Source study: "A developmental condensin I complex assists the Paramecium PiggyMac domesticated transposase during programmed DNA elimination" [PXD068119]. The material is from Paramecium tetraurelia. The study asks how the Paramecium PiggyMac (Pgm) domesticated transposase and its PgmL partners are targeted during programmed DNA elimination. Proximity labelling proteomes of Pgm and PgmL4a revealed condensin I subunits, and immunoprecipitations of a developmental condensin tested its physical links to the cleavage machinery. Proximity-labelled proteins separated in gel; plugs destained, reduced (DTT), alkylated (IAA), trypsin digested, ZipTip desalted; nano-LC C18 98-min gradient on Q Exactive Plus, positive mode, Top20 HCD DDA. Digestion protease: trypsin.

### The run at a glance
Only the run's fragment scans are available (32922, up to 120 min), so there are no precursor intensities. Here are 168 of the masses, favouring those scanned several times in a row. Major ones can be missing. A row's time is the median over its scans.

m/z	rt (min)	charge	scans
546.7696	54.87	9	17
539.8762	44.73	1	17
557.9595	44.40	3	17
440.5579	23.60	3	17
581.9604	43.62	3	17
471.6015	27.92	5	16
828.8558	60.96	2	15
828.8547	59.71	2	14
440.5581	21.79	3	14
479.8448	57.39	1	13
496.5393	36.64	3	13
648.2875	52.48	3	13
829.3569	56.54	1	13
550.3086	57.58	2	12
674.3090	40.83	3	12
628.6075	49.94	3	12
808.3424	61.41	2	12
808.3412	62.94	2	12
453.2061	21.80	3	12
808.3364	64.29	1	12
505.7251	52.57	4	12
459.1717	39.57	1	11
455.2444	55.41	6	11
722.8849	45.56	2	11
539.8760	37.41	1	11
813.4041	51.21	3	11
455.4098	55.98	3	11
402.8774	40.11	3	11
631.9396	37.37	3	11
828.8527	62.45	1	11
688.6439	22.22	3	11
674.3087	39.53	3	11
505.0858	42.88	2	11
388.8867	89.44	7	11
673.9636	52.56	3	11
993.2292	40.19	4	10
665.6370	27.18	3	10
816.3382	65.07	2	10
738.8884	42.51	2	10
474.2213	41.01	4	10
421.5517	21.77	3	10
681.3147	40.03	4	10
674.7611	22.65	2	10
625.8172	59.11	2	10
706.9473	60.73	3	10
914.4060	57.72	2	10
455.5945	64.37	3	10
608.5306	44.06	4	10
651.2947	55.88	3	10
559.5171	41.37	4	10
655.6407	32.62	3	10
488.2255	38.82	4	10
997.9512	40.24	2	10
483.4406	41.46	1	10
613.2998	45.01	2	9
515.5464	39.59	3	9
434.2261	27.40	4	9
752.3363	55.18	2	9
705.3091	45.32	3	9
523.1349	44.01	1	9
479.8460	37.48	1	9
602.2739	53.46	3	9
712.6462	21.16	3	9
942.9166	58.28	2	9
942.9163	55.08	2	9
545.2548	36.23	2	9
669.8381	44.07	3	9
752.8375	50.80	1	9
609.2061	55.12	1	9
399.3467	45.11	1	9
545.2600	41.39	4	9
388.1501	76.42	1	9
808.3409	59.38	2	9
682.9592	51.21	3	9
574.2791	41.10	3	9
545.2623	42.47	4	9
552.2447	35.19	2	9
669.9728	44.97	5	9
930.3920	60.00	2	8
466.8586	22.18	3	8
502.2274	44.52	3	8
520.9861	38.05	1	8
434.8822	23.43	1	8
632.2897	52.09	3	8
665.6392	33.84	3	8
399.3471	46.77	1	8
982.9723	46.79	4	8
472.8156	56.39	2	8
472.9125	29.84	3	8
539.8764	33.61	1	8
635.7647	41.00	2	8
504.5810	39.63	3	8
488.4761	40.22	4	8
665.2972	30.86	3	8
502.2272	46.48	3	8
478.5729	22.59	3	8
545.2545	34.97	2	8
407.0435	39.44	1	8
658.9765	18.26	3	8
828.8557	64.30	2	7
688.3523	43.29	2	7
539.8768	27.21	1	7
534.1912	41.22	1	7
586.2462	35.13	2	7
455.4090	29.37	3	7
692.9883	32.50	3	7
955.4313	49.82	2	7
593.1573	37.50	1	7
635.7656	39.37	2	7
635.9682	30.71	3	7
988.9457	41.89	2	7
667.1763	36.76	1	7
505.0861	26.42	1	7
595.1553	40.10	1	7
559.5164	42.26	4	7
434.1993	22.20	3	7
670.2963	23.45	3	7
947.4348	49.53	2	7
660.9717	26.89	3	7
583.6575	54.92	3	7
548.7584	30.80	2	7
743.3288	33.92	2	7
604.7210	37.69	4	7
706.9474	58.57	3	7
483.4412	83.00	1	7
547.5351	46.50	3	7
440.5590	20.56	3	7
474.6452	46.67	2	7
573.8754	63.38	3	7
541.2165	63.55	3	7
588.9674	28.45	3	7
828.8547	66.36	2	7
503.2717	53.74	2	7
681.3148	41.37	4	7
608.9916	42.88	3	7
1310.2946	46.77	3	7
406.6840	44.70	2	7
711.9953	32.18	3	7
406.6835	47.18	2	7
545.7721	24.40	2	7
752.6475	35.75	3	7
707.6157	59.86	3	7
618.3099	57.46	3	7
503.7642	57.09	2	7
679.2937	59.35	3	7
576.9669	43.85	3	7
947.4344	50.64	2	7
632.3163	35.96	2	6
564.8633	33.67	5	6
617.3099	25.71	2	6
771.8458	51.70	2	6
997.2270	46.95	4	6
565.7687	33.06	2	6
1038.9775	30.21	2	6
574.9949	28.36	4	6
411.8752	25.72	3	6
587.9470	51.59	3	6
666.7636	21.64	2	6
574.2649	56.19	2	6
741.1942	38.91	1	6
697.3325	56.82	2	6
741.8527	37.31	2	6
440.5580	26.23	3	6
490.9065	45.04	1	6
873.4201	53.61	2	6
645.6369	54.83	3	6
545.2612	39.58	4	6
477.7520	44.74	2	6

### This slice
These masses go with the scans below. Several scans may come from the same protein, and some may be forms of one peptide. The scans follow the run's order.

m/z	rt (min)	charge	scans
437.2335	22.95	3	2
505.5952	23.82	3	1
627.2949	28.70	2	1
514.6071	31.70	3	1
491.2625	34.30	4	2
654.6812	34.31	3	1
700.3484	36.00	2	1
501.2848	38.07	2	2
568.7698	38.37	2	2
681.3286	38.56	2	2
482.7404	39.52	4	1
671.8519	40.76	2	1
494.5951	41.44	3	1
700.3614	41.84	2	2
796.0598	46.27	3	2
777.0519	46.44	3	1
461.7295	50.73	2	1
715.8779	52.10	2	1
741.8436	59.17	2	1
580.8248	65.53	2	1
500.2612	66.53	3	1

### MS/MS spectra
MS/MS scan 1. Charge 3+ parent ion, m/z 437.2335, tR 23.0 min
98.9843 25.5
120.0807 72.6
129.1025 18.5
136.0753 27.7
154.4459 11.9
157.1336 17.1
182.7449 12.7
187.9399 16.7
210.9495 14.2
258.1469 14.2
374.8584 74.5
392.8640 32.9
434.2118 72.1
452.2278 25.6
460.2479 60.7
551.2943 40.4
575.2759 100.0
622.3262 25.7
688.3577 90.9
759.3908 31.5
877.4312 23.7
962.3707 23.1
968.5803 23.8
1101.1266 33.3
Top hit: HGAVSVALDANGAK
Probability: 90%
From: Chromosome undetermined scaffold_48, whole genome shotgun sequence (GSPATT00016207001, Q6PRD4)
Fragment ions:
129.1025  y1-18
258.1469  y3-17
434.2118  b5-18
452.2278  b5
460.2479  y5
551.2943  b6
575.2759  y6
622.3262  b7
688.3577  y7
759.3908  y8

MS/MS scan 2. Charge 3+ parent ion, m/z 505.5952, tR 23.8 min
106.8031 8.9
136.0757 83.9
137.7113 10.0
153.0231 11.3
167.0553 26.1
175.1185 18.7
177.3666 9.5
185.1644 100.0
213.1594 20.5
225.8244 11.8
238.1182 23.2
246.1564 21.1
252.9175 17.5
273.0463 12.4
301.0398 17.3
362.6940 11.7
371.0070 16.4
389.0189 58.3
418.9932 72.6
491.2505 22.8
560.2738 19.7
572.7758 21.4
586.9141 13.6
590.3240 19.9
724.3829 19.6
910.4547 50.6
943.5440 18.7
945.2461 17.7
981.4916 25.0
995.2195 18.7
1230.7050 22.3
Top hit: VIASYAGENHNLAR
Probability: 99%
From: a variant or close relative of Succinyl-CoA:3-ketoacid-coenzyme A transferase (GSPATT00034787001, A0C3E1)
Fragment ions:
136.0757  immonium Y
175.1185  y1
185.1644  a2
213.1594  b2
246.1564  y2
362.6940  y6^2+
491.2505  y9^2+
572.7758  y10^2+
724.3829  y6
910.4547  y8
981.4916  y9

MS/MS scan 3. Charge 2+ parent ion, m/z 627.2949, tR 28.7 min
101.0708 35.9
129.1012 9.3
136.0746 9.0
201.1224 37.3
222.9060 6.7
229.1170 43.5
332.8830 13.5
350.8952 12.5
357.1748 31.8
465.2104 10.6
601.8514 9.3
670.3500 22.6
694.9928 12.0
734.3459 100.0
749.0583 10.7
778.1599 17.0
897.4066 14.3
Top hit: DLQYPATGM[Oxidation]NK
Probability: 90%
From: Succinyl-CoA:3-ketoacid-coenzyme A transferase (GSPATT00034787001, A0C3E1)
Fragment ions:
101.0708  immonium Q
129.1012  y1-18
136.0746  immonium Y
201.1224  a2
229.1170  b2
357.1748  b3
465.2104  y4
670.3500  y7-64
734.3459  y7
897.4066  y8

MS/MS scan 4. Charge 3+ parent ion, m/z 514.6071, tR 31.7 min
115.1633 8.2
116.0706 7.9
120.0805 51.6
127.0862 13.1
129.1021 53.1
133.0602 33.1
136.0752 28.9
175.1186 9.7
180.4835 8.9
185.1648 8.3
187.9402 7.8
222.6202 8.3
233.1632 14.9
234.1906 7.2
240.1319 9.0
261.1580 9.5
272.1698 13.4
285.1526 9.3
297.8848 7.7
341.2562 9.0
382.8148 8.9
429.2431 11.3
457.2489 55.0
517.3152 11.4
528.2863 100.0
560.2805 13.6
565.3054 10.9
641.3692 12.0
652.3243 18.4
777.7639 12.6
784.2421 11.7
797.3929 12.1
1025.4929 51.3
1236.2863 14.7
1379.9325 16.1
Top hit: LFKQPDGDLAGQPR
Probability: 99%
From: Chromosome undetermined scaffold_48, whole genome shotgun sequence (GSPATT00016207001, Q6PRD4)
Fragment ions:
120.0805  immonium F
175.1186  y1
233.1632  a2
261.1580  b2
272.1698  y2
457.2489  y4
517.3152  b4
528.2863  y5
641.3692  y6
1025.4929  y10

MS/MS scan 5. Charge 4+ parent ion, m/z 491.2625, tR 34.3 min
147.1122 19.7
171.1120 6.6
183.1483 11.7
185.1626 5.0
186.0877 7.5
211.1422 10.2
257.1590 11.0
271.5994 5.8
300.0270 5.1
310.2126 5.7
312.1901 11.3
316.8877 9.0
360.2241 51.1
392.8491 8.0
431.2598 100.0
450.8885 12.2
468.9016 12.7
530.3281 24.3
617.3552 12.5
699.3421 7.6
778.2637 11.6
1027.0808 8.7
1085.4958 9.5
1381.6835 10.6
Top hit: TPIVTLDHHTETSVAGGVK
Probability: 90%
From: Chromosome undetermined scaffold_48, whole genome shotgun sequence (GSPATT00016207001, Q6PRD4)
Fragment ions:
147.1122  y1
171.1120  a2
183.1483  int(PI-28)
186.0877  int(AGG)
211.1422  int(PI)
310.2126  int(PIV)
312.1901  b3
360.2241  y4
431.2598  y5
530.3281  y6
617.3552  y7

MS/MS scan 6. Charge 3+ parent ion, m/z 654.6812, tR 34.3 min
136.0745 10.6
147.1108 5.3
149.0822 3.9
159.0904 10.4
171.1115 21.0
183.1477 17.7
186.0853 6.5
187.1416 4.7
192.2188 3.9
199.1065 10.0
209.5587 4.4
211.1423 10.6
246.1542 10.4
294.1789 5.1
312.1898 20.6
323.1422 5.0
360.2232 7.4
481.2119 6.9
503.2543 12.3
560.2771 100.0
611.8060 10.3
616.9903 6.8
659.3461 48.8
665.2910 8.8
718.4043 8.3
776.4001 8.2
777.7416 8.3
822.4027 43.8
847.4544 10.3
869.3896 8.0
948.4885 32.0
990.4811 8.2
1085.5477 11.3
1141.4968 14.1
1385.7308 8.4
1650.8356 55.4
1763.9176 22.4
The same neutral mass as scan 5, in a different charge state and at about the same time. Shared peaks include scan 5's b3, y1 and y4.
Top hit: TPIVTLDHHTETSVAGGVK
Probability: 99%
From: Chromosome undetermined scaffold_48, whole genome shotgun sequence (GSPATT00016207001, Q6PRD4)
Fragment ions:
147.1108  y1
171.1115  a2
199.1065  b2
294.1789  b3-18
312.1898  b3
360.2232  y4
611.8060  y12^2+
718.4043  y8
776.4001  y15^2+
847.4544  y9
948.4885  y10
1085.5477  y11
1650.8356  y16
1763.9176  y17
Likely co-fragmented peptide: NAHSATTWSGQYVGGAEAR (3+, m/z 654.97): b2 186.0853, y2 246.1542, b3 323.1422, b5 481.2119, y5 503.2543, y6 560.2771, y7 659.3461, y8 822.4027, b8 869.3896, b11 1141.4968

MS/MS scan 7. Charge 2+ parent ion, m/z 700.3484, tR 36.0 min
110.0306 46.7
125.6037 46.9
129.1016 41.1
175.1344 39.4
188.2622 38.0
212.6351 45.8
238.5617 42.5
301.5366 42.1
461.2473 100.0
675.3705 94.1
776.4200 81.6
Top hit: LAEM[Oxidation]YTTLQASR
Probability: 90%
From: Isovaleryl-CoA dehydrogenase, mitochondrial (GSPATT00014131001, A0D7Z7)
Fragment ions:
461.2473  y4
675.3705  y6
776.4200  y7

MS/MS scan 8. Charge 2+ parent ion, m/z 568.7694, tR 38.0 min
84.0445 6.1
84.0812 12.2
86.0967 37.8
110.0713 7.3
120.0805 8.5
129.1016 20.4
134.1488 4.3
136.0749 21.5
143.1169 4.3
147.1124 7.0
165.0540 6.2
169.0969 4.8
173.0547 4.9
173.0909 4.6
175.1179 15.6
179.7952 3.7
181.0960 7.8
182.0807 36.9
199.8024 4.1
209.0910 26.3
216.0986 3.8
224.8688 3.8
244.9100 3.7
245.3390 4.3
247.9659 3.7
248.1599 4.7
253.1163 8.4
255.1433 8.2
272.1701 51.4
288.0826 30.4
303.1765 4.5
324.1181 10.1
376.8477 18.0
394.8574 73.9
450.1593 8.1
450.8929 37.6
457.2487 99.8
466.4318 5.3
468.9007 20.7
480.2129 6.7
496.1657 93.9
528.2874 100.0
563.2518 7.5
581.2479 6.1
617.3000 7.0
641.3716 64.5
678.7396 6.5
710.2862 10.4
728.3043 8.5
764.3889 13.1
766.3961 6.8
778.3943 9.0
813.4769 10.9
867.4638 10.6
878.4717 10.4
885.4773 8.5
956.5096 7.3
Compared with scan 4, the neutral mass is about 405.28 Da lighter. Recurring here: that scan's y1, y2, y4, y5 and y6.
Top hit: [Gln->pyro-Glu]-QPDGDLAGQPR
Probability: 99%
From: Chromosome undetermined scaffold_48, whole genome shotgun sequence (GSPATT00016207001, Q6PRD4)
Fragment ions:
84.0445  a1
86.0967  immonium L/I
173.0547  int(DG)
175.1179  y1
181.0960  a2
209.0910  b2
255.1433  y2-17
272.1701  y2
288.0826  int(DGD)
324.1181  b3
457.2487  y4
496.1657  b5
528.2874  y5
641.3716  y6

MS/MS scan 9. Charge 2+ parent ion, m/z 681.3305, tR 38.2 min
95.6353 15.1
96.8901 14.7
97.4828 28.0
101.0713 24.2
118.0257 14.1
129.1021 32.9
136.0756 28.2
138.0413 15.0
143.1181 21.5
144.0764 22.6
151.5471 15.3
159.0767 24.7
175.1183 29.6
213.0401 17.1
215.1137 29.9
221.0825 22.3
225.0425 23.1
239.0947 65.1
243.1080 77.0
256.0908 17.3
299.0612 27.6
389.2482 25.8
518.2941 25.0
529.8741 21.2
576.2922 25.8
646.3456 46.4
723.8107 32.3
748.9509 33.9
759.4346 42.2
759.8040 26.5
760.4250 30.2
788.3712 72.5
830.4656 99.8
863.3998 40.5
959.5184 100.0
Top hit: ASDEEALQETIR
Probability: 99%
From: Trichocyst matrix protein (GSPATT00021890001, A0E0A5)
Fragment ions:
101.0713  immonium Q
159.0767  b2
175.1183  y1
256.0908  b3-18
389.2482  y3
518.2941  y4
646.3456  y5
759.4346  y6
830.4656  y7
959.5184  y8

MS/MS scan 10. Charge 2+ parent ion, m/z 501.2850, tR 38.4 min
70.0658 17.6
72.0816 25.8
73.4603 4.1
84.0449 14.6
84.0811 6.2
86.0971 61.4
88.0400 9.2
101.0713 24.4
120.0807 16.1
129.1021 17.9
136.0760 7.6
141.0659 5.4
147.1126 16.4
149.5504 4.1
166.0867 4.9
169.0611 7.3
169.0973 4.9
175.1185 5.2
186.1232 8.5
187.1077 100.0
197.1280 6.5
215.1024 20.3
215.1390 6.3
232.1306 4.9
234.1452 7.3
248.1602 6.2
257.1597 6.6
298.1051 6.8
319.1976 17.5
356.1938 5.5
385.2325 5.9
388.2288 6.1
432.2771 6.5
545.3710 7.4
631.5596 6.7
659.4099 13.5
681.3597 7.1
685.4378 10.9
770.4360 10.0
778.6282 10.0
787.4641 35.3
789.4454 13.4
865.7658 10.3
Top hit: DVQNIIATK
Probability: 99%
From: Trichocyst matrix protein (GSPATT00021890001, A0E0A5)
Fragment ions:
72.0816  immonium V
84.0449  immonium Q-17
84.0811  immonium K-17
86.0971  immonium L/I
88.0400  a1
101.0713  immonium Q
129.1021  y1-18
147.1126  y1
187.1077  a2
215.1024  b2
248.1602  y2
319.1976  y3
356.1938  int(QNI)
385.2325  y7-18^2+
432.2771  y4
545.3710  y5
659.4099  y6
770.4360  y7-17
787.4641  y7

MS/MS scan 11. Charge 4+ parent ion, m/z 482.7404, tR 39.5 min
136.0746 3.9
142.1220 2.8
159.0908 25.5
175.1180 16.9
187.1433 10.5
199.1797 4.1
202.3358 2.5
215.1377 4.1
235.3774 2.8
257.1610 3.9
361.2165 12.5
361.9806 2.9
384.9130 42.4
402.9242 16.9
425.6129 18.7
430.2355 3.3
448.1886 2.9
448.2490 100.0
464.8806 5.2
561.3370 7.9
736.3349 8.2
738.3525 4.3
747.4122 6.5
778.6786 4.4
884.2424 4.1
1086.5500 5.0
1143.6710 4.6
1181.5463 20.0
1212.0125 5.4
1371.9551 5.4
Top hit: LTQTNHFHSDWISSVR
Probability: 90%
From: Chromosome undetermined scaffold_48, whole genome shotgun sequence (GSPATT00016207001, Q6PRD4)
Fragment ions:
159.0908  immonium W
175.1180  y1
187.1433  a2
215.1377  b2
257.1610  y2-17
361.2165  y3
430.2355  y4-18
448.2490  y4
561.3370  y5
747.4122  y6
1181.5463  b10

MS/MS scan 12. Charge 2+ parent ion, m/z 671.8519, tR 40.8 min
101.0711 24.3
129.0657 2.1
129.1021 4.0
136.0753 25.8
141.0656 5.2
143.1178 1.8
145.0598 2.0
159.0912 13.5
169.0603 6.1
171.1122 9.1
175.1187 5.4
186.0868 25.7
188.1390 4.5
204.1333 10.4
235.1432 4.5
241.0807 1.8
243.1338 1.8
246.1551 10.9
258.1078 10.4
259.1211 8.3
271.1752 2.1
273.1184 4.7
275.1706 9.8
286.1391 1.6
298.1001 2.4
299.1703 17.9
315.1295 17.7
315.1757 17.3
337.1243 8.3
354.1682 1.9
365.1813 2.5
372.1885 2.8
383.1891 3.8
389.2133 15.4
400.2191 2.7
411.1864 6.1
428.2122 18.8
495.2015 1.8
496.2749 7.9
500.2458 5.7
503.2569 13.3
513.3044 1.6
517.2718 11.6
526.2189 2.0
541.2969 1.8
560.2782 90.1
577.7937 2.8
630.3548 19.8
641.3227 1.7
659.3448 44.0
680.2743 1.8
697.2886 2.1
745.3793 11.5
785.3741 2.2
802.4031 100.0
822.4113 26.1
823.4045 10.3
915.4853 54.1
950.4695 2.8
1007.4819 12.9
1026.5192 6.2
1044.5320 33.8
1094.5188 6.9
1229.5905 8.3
Top hit: LGQELGDLQNAGK
Probability: 99%
From: Succinyl-CoA:3-ketoacid-coenzyme A transferase (GSPATT00034787001, A0C3E1)
Fragment ions:
101.0711  immonium Q
129.0657  int(AG)
129.1021  y1-18
143.1178  a2
171.1122  b2
186.0868  int(GQ)
204.1333  y2
243.1338  int(EL)
258.1078  int(QE)
271.1752  a3
275.1706  y3
286.1391  int(LGD)
299.1703  b3
315.1295  int(GQE)
372.1885  y4-17
389.2133  y4
400.2191  a4
411.1864  b4-17
428.2122  b4
500.2458  y5-17
513.3044  a5
517.2718  y5
541.2969  b5
577.7937  y11-18^2+
630.3548  y6
745.3793  y7
785.3741  y8-17
802.4031  y8
915.4853  y9
1026.5192  y10-18
1044.5320  y10

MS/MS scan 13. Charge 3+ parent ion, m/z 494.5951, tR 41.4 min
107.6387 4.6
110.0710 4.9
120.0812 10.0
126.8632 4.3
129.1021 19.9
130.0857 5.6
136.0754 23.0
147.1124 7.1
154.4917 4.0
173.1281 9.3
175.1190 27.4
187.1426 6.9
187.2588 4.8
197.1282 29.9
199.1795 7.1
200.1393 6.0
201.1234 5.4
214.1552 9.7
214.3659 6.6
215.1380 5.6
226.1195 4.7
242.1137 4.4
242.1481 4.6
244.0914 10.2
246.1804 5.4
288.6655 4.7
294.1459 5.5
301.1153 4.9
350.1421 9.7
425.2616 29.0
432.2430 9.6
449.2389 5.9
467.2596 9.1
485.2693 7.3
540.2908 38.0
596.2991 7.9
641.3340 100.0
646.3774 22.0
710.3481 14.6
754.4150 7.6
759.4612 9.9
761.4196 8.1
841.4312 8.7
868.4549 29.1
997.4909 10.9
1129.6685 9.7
Top hit: QLSGVENITDLHR
Probability: 99%
From: isoleucine--tRNA ligase (GSPATT00012890001, A0D2Y8)
Fragment ions:
110.0710  immonium H
173.1281  int(LS-28)
175.1190  y1
187.1426  int(IT-28)
197.1282  int(IT-18)
201.1234  int(LS)
214.1552  a2
215.1380  int(IT)
242.1481  b2
244.0914  int(EN)
425.2616  y3
467.2596  b5-18
485.2693  b5
540.2908  y4
596.2991  b6-18
641.3340  y5
710.3481  b7-18
754.4150  y6
841.4312  b8
868.4549  y7
997.4909  y8

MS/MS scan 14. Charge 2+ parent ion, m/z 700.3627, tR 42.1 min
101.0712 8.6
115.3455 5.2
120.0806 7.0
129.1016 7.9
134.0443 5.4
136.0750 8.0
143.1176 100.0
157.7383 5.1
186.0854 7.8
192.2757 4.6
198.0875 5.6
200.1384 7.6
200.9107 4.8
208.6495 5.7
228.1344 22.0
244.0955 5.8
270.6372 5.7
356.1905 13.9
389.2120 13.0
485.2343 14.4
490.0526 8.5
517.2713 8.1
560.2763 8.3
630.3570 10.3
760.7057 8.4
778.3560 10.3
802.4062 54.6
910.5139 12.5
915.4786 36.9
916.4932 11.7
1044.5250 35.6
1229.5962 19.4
Compared with scan 12, this peptide measures about 57.02 Da heavier. Recurring here: scan 12's y4, y5, y6, y8, y9 and y10. Moved by the same mass: scan 12's b2 to 228.1344, b3 to 356.1905, b4 to 485.2343.
Top hit: [Carbamidomethyl]-LGQELGDLQNAGK
Probability: 85%
Lower-ranked matches: something else (15%)
From: Succinyl-CoA:3-ketoacid-coenzyme A transferase (GSPATT00034787001, A0C3E1)
Fragment ions:
101.0712  immonium Q
129.1016  y1-18
143.1176  a1
186.0854  int(GQ)
200.1384  a2
228.1344  b2
356.1905  b3
389.2120  y4
485.2343  b4
517.2713  y5
630.3570  y6
802.4062  y8
915.4786  y9
1044.5250  y10
1229.5962  y12

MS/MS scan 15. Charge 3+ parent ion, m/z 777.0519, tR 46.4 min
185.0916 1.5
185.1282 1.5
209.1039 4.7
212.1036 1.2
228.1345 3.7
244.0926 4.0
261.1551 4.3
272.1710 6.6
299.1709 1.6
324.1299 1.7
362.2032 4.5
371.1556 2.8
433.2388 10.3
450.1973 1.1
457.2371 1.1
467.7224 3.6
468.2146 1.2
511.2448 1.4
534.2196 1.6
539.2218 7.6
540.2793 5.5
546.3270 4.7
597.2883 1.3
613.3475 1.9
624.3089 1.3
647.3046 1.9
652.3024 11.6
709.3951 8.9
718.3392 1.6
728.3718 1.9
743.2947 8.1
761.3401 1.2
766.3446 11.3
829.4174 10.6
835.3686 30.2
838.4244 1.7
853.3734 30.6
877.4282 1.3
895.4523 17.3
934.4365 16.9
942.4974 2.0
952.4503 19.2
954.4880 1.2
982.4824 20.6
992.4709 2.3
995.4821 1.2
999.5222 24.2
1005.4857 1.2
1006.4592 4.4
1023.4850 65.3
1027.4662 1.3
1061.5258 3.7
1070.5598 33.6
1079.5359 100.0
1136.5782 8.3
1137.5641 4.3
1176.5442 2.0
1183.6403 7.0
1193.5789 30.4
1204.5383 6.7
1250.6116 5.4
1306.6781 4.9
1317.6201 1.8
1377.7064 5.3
Top hit: AHDSQINSVAINPSGEYIATGGK
Probability: 99%
From: Chromosome undetermined scaffold_48, whole genome shotgun sequence (GSPATT00016207001, Q6PRD4)
Fragment ions:
185.0916  int(PS)
185.1282  int(AI)
209.1039  b2
212.1036  int(NP)
228.1345  int(IN)
261.1551  y3
299.1709  int(AIN)
324.1299  b3
362.2032  y4
371.1556  int(PSGE)
433.2388  y5
467.7224  b9-18^2+
468.2146  b9-17^2+
534.2196  int(PSGEY)
539.2218  b5
540.2793  y11^2+
546.3270  y6
597.2883  y12^2+
624.3089  a6
647.3046  int(PSGEYI)
652.3024  b6
709.3951  y7
766.3446  b7
835.3686  b8-18
838.4244  y8
853.3734  b8
877.4282  y9-18
895.4523  y9
934.4365  b9-18
952.4503  b9
982.4824  y10
1005.4857  b10-18
1006.4592  b10-17
1023.4850  b10
1061.5258  y11-18
1079.5359  y11
1136.5782  b11
1176.5442  y12-17
1193.5789  y12
1250.6116  b12
1306.6781  y13
1377.7064  y14
Likely co-fragmented peptide: GANEIAGLTDQNVPR (2+, m/z 777.90): y2 272.1710, y6 728.3718, y7 829.4174, y8 942.4974, y9 999.5222, y10 1070.5598, y11 1183.6403

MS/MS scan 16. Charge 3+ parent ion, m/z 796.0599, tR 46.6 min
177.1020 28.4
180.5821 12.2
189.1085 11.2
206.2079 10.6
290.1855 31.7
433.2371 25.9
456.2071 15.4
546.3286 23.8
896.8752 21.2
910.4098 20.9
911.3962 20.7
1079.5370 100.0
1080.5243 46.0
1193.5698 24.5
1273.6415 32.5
Top hit: AH[Carbamidomethyl]DSQINSVAINPSGEYIATGGK
Probability: 15%
Lower-ranked matches: [Carbamidomethyl]-AHDSQINSVAINPSGEYIATGGK (10%); AHD[Carbamidomethyl]SQINSVAINPSGEYIATGGK (10%); something else (65%)
These differ only in where the modification sits.
From: Chromosome undetermined scaffold_48, whole genome shotgun sequence (GSPATT00016207001, Q6PRD4), if the peptide is right
Fragment ions (first sequence):
433.2371  y5
546.3286  y6
910.4098  b8
1079.5370  y11
1080.5243  b10
1193.5698  b11

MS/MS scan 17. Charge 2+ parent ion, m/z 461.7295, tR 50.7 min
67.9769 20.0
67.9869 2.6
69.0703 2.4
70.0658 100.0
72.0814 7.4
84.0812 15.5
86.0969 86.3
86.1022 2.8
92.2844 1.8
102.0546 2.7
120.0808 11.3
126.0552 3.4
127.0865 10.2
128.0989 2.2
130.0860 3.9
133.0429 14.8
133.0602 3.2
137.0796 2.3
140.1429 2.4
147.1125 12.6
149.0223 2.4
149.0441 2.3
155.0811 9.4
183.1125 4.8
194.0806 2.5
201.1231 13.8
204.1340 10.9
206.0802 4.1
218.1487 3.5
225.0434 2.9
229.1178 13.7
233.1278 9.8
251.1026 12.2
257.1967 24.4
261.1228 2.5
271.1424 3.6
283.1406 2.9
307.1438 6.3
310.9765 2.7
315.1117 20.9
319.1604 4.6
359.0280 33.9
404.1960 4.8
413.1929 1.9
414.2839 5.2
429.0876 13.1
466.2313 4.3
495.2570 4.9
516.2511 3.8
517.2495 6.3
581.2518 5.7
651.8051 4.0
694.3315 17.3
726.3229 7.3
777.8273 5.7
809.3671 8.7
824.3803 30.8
Top hit: IDLDFDGK
Probability: 99%
From: VWFA domain-containing protein (GSPATT00036494001, A0CA97)
Fragment ions:
84.0812  immonium K-17
86.0969  immonium L/I
120.0808  immonium F
130.0860  y1-17
147.1125  y1
201.1231  a2
204.1340  y2
229.1178  b2
319.1604  y3
466.2313  y4
581.2518  y5
809.3671  y7

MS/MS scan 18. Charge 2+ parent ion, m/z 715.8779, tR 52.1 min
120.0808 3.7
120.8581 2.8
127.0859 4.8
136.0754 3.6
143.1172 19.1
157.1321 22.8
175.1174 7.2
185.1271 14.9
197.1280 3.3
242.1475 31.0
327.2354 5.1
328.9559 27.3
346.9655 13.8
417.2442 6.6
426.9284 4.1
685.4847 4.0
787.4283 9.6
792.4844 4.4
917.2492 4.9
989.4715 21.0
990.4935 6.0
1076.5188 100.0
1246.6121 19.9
Top hit: ALGISSDQEILER
Probability: 99%
From: DNA-directed RNA polymerase subunit beta (GSPATT00010750001, A0CUT2)
Fragment ions:
157.1321  a2
175.1174  y1
185.1271  b2
242.1475  b3
417.2442  y3
787.4283  y6
989.4715  y8
1076.5188  y9
1246.6121  y11

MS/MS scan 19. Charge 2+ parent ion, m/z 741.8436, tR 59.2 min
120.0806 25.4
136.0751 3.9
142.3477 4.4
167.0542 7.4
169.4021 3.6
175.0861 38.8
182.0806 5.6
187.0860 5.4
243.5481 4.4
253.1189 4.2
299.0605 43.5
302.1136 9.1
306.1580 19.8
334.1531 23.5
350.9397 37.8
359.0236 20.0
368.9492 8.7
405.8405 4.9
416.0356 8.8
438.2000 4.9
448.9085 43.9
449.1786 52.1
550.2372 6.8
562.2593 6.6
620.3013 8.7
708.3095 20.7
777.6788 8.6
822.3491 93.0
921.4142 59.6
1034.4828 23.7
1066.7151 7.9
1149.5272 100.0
Top hit: FWDLVNGTC[Carbamidomethyl]TNR
Probability: 99%
From: Chromosome undetermined scaffold_48, whole genome shotgun sequence (GSPATT00016207001, Q6PRD4)
Fragment ions:
120.0806  immonium F
302.1136  int(WD)
306.1580  a2
334.1531  b2
449.1786  b3
550.2372  y4
562.2593  b4
708.3095  y6
822.3491  y7
921.4142  y8
1149.5272  y10

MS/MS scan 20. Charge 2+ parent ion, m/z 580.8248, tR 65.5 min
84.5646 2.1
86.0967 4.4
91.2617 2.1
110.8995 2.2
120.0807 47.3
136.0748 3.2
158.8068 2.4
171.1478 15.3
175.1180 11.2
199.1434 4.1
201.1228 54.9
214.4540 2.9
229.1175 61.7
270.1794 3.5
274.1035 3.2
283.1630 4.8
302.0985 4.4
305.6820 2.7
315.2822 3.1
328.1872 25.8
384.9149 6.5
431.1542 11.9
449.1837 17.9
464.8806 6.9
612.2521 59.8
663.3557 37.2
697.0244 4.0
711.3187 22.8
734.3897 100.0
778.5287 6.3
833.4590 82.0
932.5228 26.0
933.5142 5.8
Top hit: DIVVAFNNLR
Probability: 99%
From: a variant or close relative of Trichocyst matrix protein T1-B (T1B, Q27180)
Fragment ions:
86.0967  immonium L/I
120.0807  immonium F
171.1478  int(VV-28)
175.1180  y1
199.1434  int(VV)
201.1228  a2
229.1175  b2
270.1794  int(VVA)
328.1872  b3
663.3557  y5
734.3897  y6
833.4590  y7
932.5228  y8

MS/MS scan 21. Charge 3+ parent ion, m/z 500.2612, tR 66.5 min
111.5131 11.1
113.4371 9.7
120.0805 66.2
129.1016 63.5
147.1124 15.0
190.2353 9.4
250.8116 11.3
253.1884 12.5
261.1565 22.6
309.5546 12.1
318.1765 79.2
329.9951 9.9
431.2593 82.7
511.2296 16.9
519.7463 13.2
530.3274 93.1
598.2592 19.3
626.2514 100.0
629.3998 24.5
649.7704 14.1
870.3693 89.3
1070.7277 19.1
Top hit: DPEHFPFVVLGNK
Probability: 99%
From: Chromosome undetermined scaffold_13, whole genome shotgun sequence (rab_B30, Q3SD32)
Fragment ions:
120.0805  immonium F
129.1016  y1-18
147.1124  y1
261.1565  y2
318.1765  y3
431.2593  y4
511.2296  int(PEHF)
530.3274  y5
598.2592  a5
626.2514  b5
629.3998  y6
870.3693  b7

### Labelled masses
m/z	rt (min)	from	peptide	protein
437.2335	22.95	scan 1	HGAVSVALDANGAK	Chromosome undetermined scaffold_48, whole genome shotgun sequence (Q6PRD4)
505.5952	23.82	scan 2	VIASYAGENHNLAR	a variant or close relative of Succinyl-CoA:3-ketoacid-coenzyme A transferase (A0C3E1)
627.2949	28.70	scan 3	DLQYPATGM[Oxidation]NK	Succinyl-CoA:3-ketoacid-coenzyme A transferase (A0C3E1)
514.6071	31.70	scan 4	LFKQPDGDLAGQPR	Chromosome undetermined scaffold_48, whole genome shotgun sequence (Q6PRD4)
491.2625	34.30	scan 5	TPIVTLDHHTETSVAGGVK	Chromosome undetermined scaffold_48, whole genome shotgun sequence (Q6PRD4)
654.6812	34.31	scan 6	TPIVTLDHHTETSVAGGVK	Chromosome undetermined scaffold_48, whole genome shotgun sequence (Q6PRD4)
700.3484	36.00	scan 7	LAEM[Oxidation]YTTLQASR	Isovaleryl-CoA dehydrogenase, mitochondrial (A0D7Z7)
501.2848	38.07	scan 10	DVQNIIATK	Trichocyst matrix protein (A0E0A5)
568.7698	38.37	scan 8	[Gln->pyro-Glu]-QPDGDLAGQPR	Chromosome undetermined scaffold_48, whole genome shotgun sequence (Q6PRD4)
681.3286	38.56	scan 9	ASDEEALQETIR	Trichocyst matrix protein (A0E0A5)
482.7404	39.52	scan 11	LTQTNHFHSDWISSVR	Chromosome undetermined scaffold_48, whole genome shotgun sequence (Q6PRD4)
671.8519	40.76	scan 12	LGQELGDLQNAGK	Succinyl-CoA:3-ketoacid-coenzyme A transferase (A0C3E1)
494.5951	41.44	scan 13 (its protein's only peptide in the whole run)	QLSGVENITDLHR	isoleucine--tRNA ligase (A0D2Y8) (rests on one peptide)
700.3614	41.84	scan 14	[Carbamidomethyl]-LGQELGDLQNAGK	Succinyl-CoA:3-ketoacid-coenzyme A transferase (A0C3E1)
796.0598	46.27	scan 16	AH[Carbamidomethyl]DSQINSVAINPSGEYIATGGK (only a guess)	Chromosome undetermined scaffold_48, whole genome shotgun sequence (Q6PRD4), if the peptide is right
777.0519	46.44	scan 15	AHDSQINSVAINPSGEYIATGGK	Chromosome undetermined scaffold_48, whole genome shotgun sequence (Q6PRD4)
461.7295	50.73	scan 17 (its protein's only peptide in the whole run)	IDLDFDGK	VWFA domain-containing protein (A0CA97) (rests on one peptide)
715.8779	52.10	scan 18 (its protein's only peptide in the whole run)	ALGISSDQEILER	DNA-directed RNA polymerase subunit beta (A0CUT2) (rests on one peptide)
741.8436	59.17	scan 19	FWDLVNGTC[Carbamidomethyl]TNR	Chromosome undetermined scaffold_48, whole genome shotgun sequence (Q6PRD4)
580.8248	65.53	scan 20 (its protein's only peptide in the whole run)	DIVVAFNNLR	a variant or close relative of T1B (rests on one peptide)
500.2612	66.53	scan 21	DPEHFPFVVLGNK	Chromosome undetermined scaffold_13, whole genome shotgun sequence (Q3SD32)

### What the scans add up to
- Scans 1, 4, 5, 6, 8, 11, 15 and 19: 7 peptides of Chromosome undetermined scaffold_48, whole genome shotgun sequence (GSPATT00016207001, Q6PRD4). These scans cover residues 49-62, 95-106, 146-161, 197-219, 279-297 and 302-315 of its 334 residues. Scan 16 may belong here too.
- Scans 2, 3, 12 and 14: 3 peptides of Succinyl-CoA:3-ketoacid-coenzyme A transferase (GSPATT00034787001, A0C3E1) or of its close relatives.
- Scans 9 and 10: 2 peptides of Trichocyst matrix protein (GSPATT00021890001, A0E0A5). These scans cover residues 299-310 and 363-371 of its 385 residues.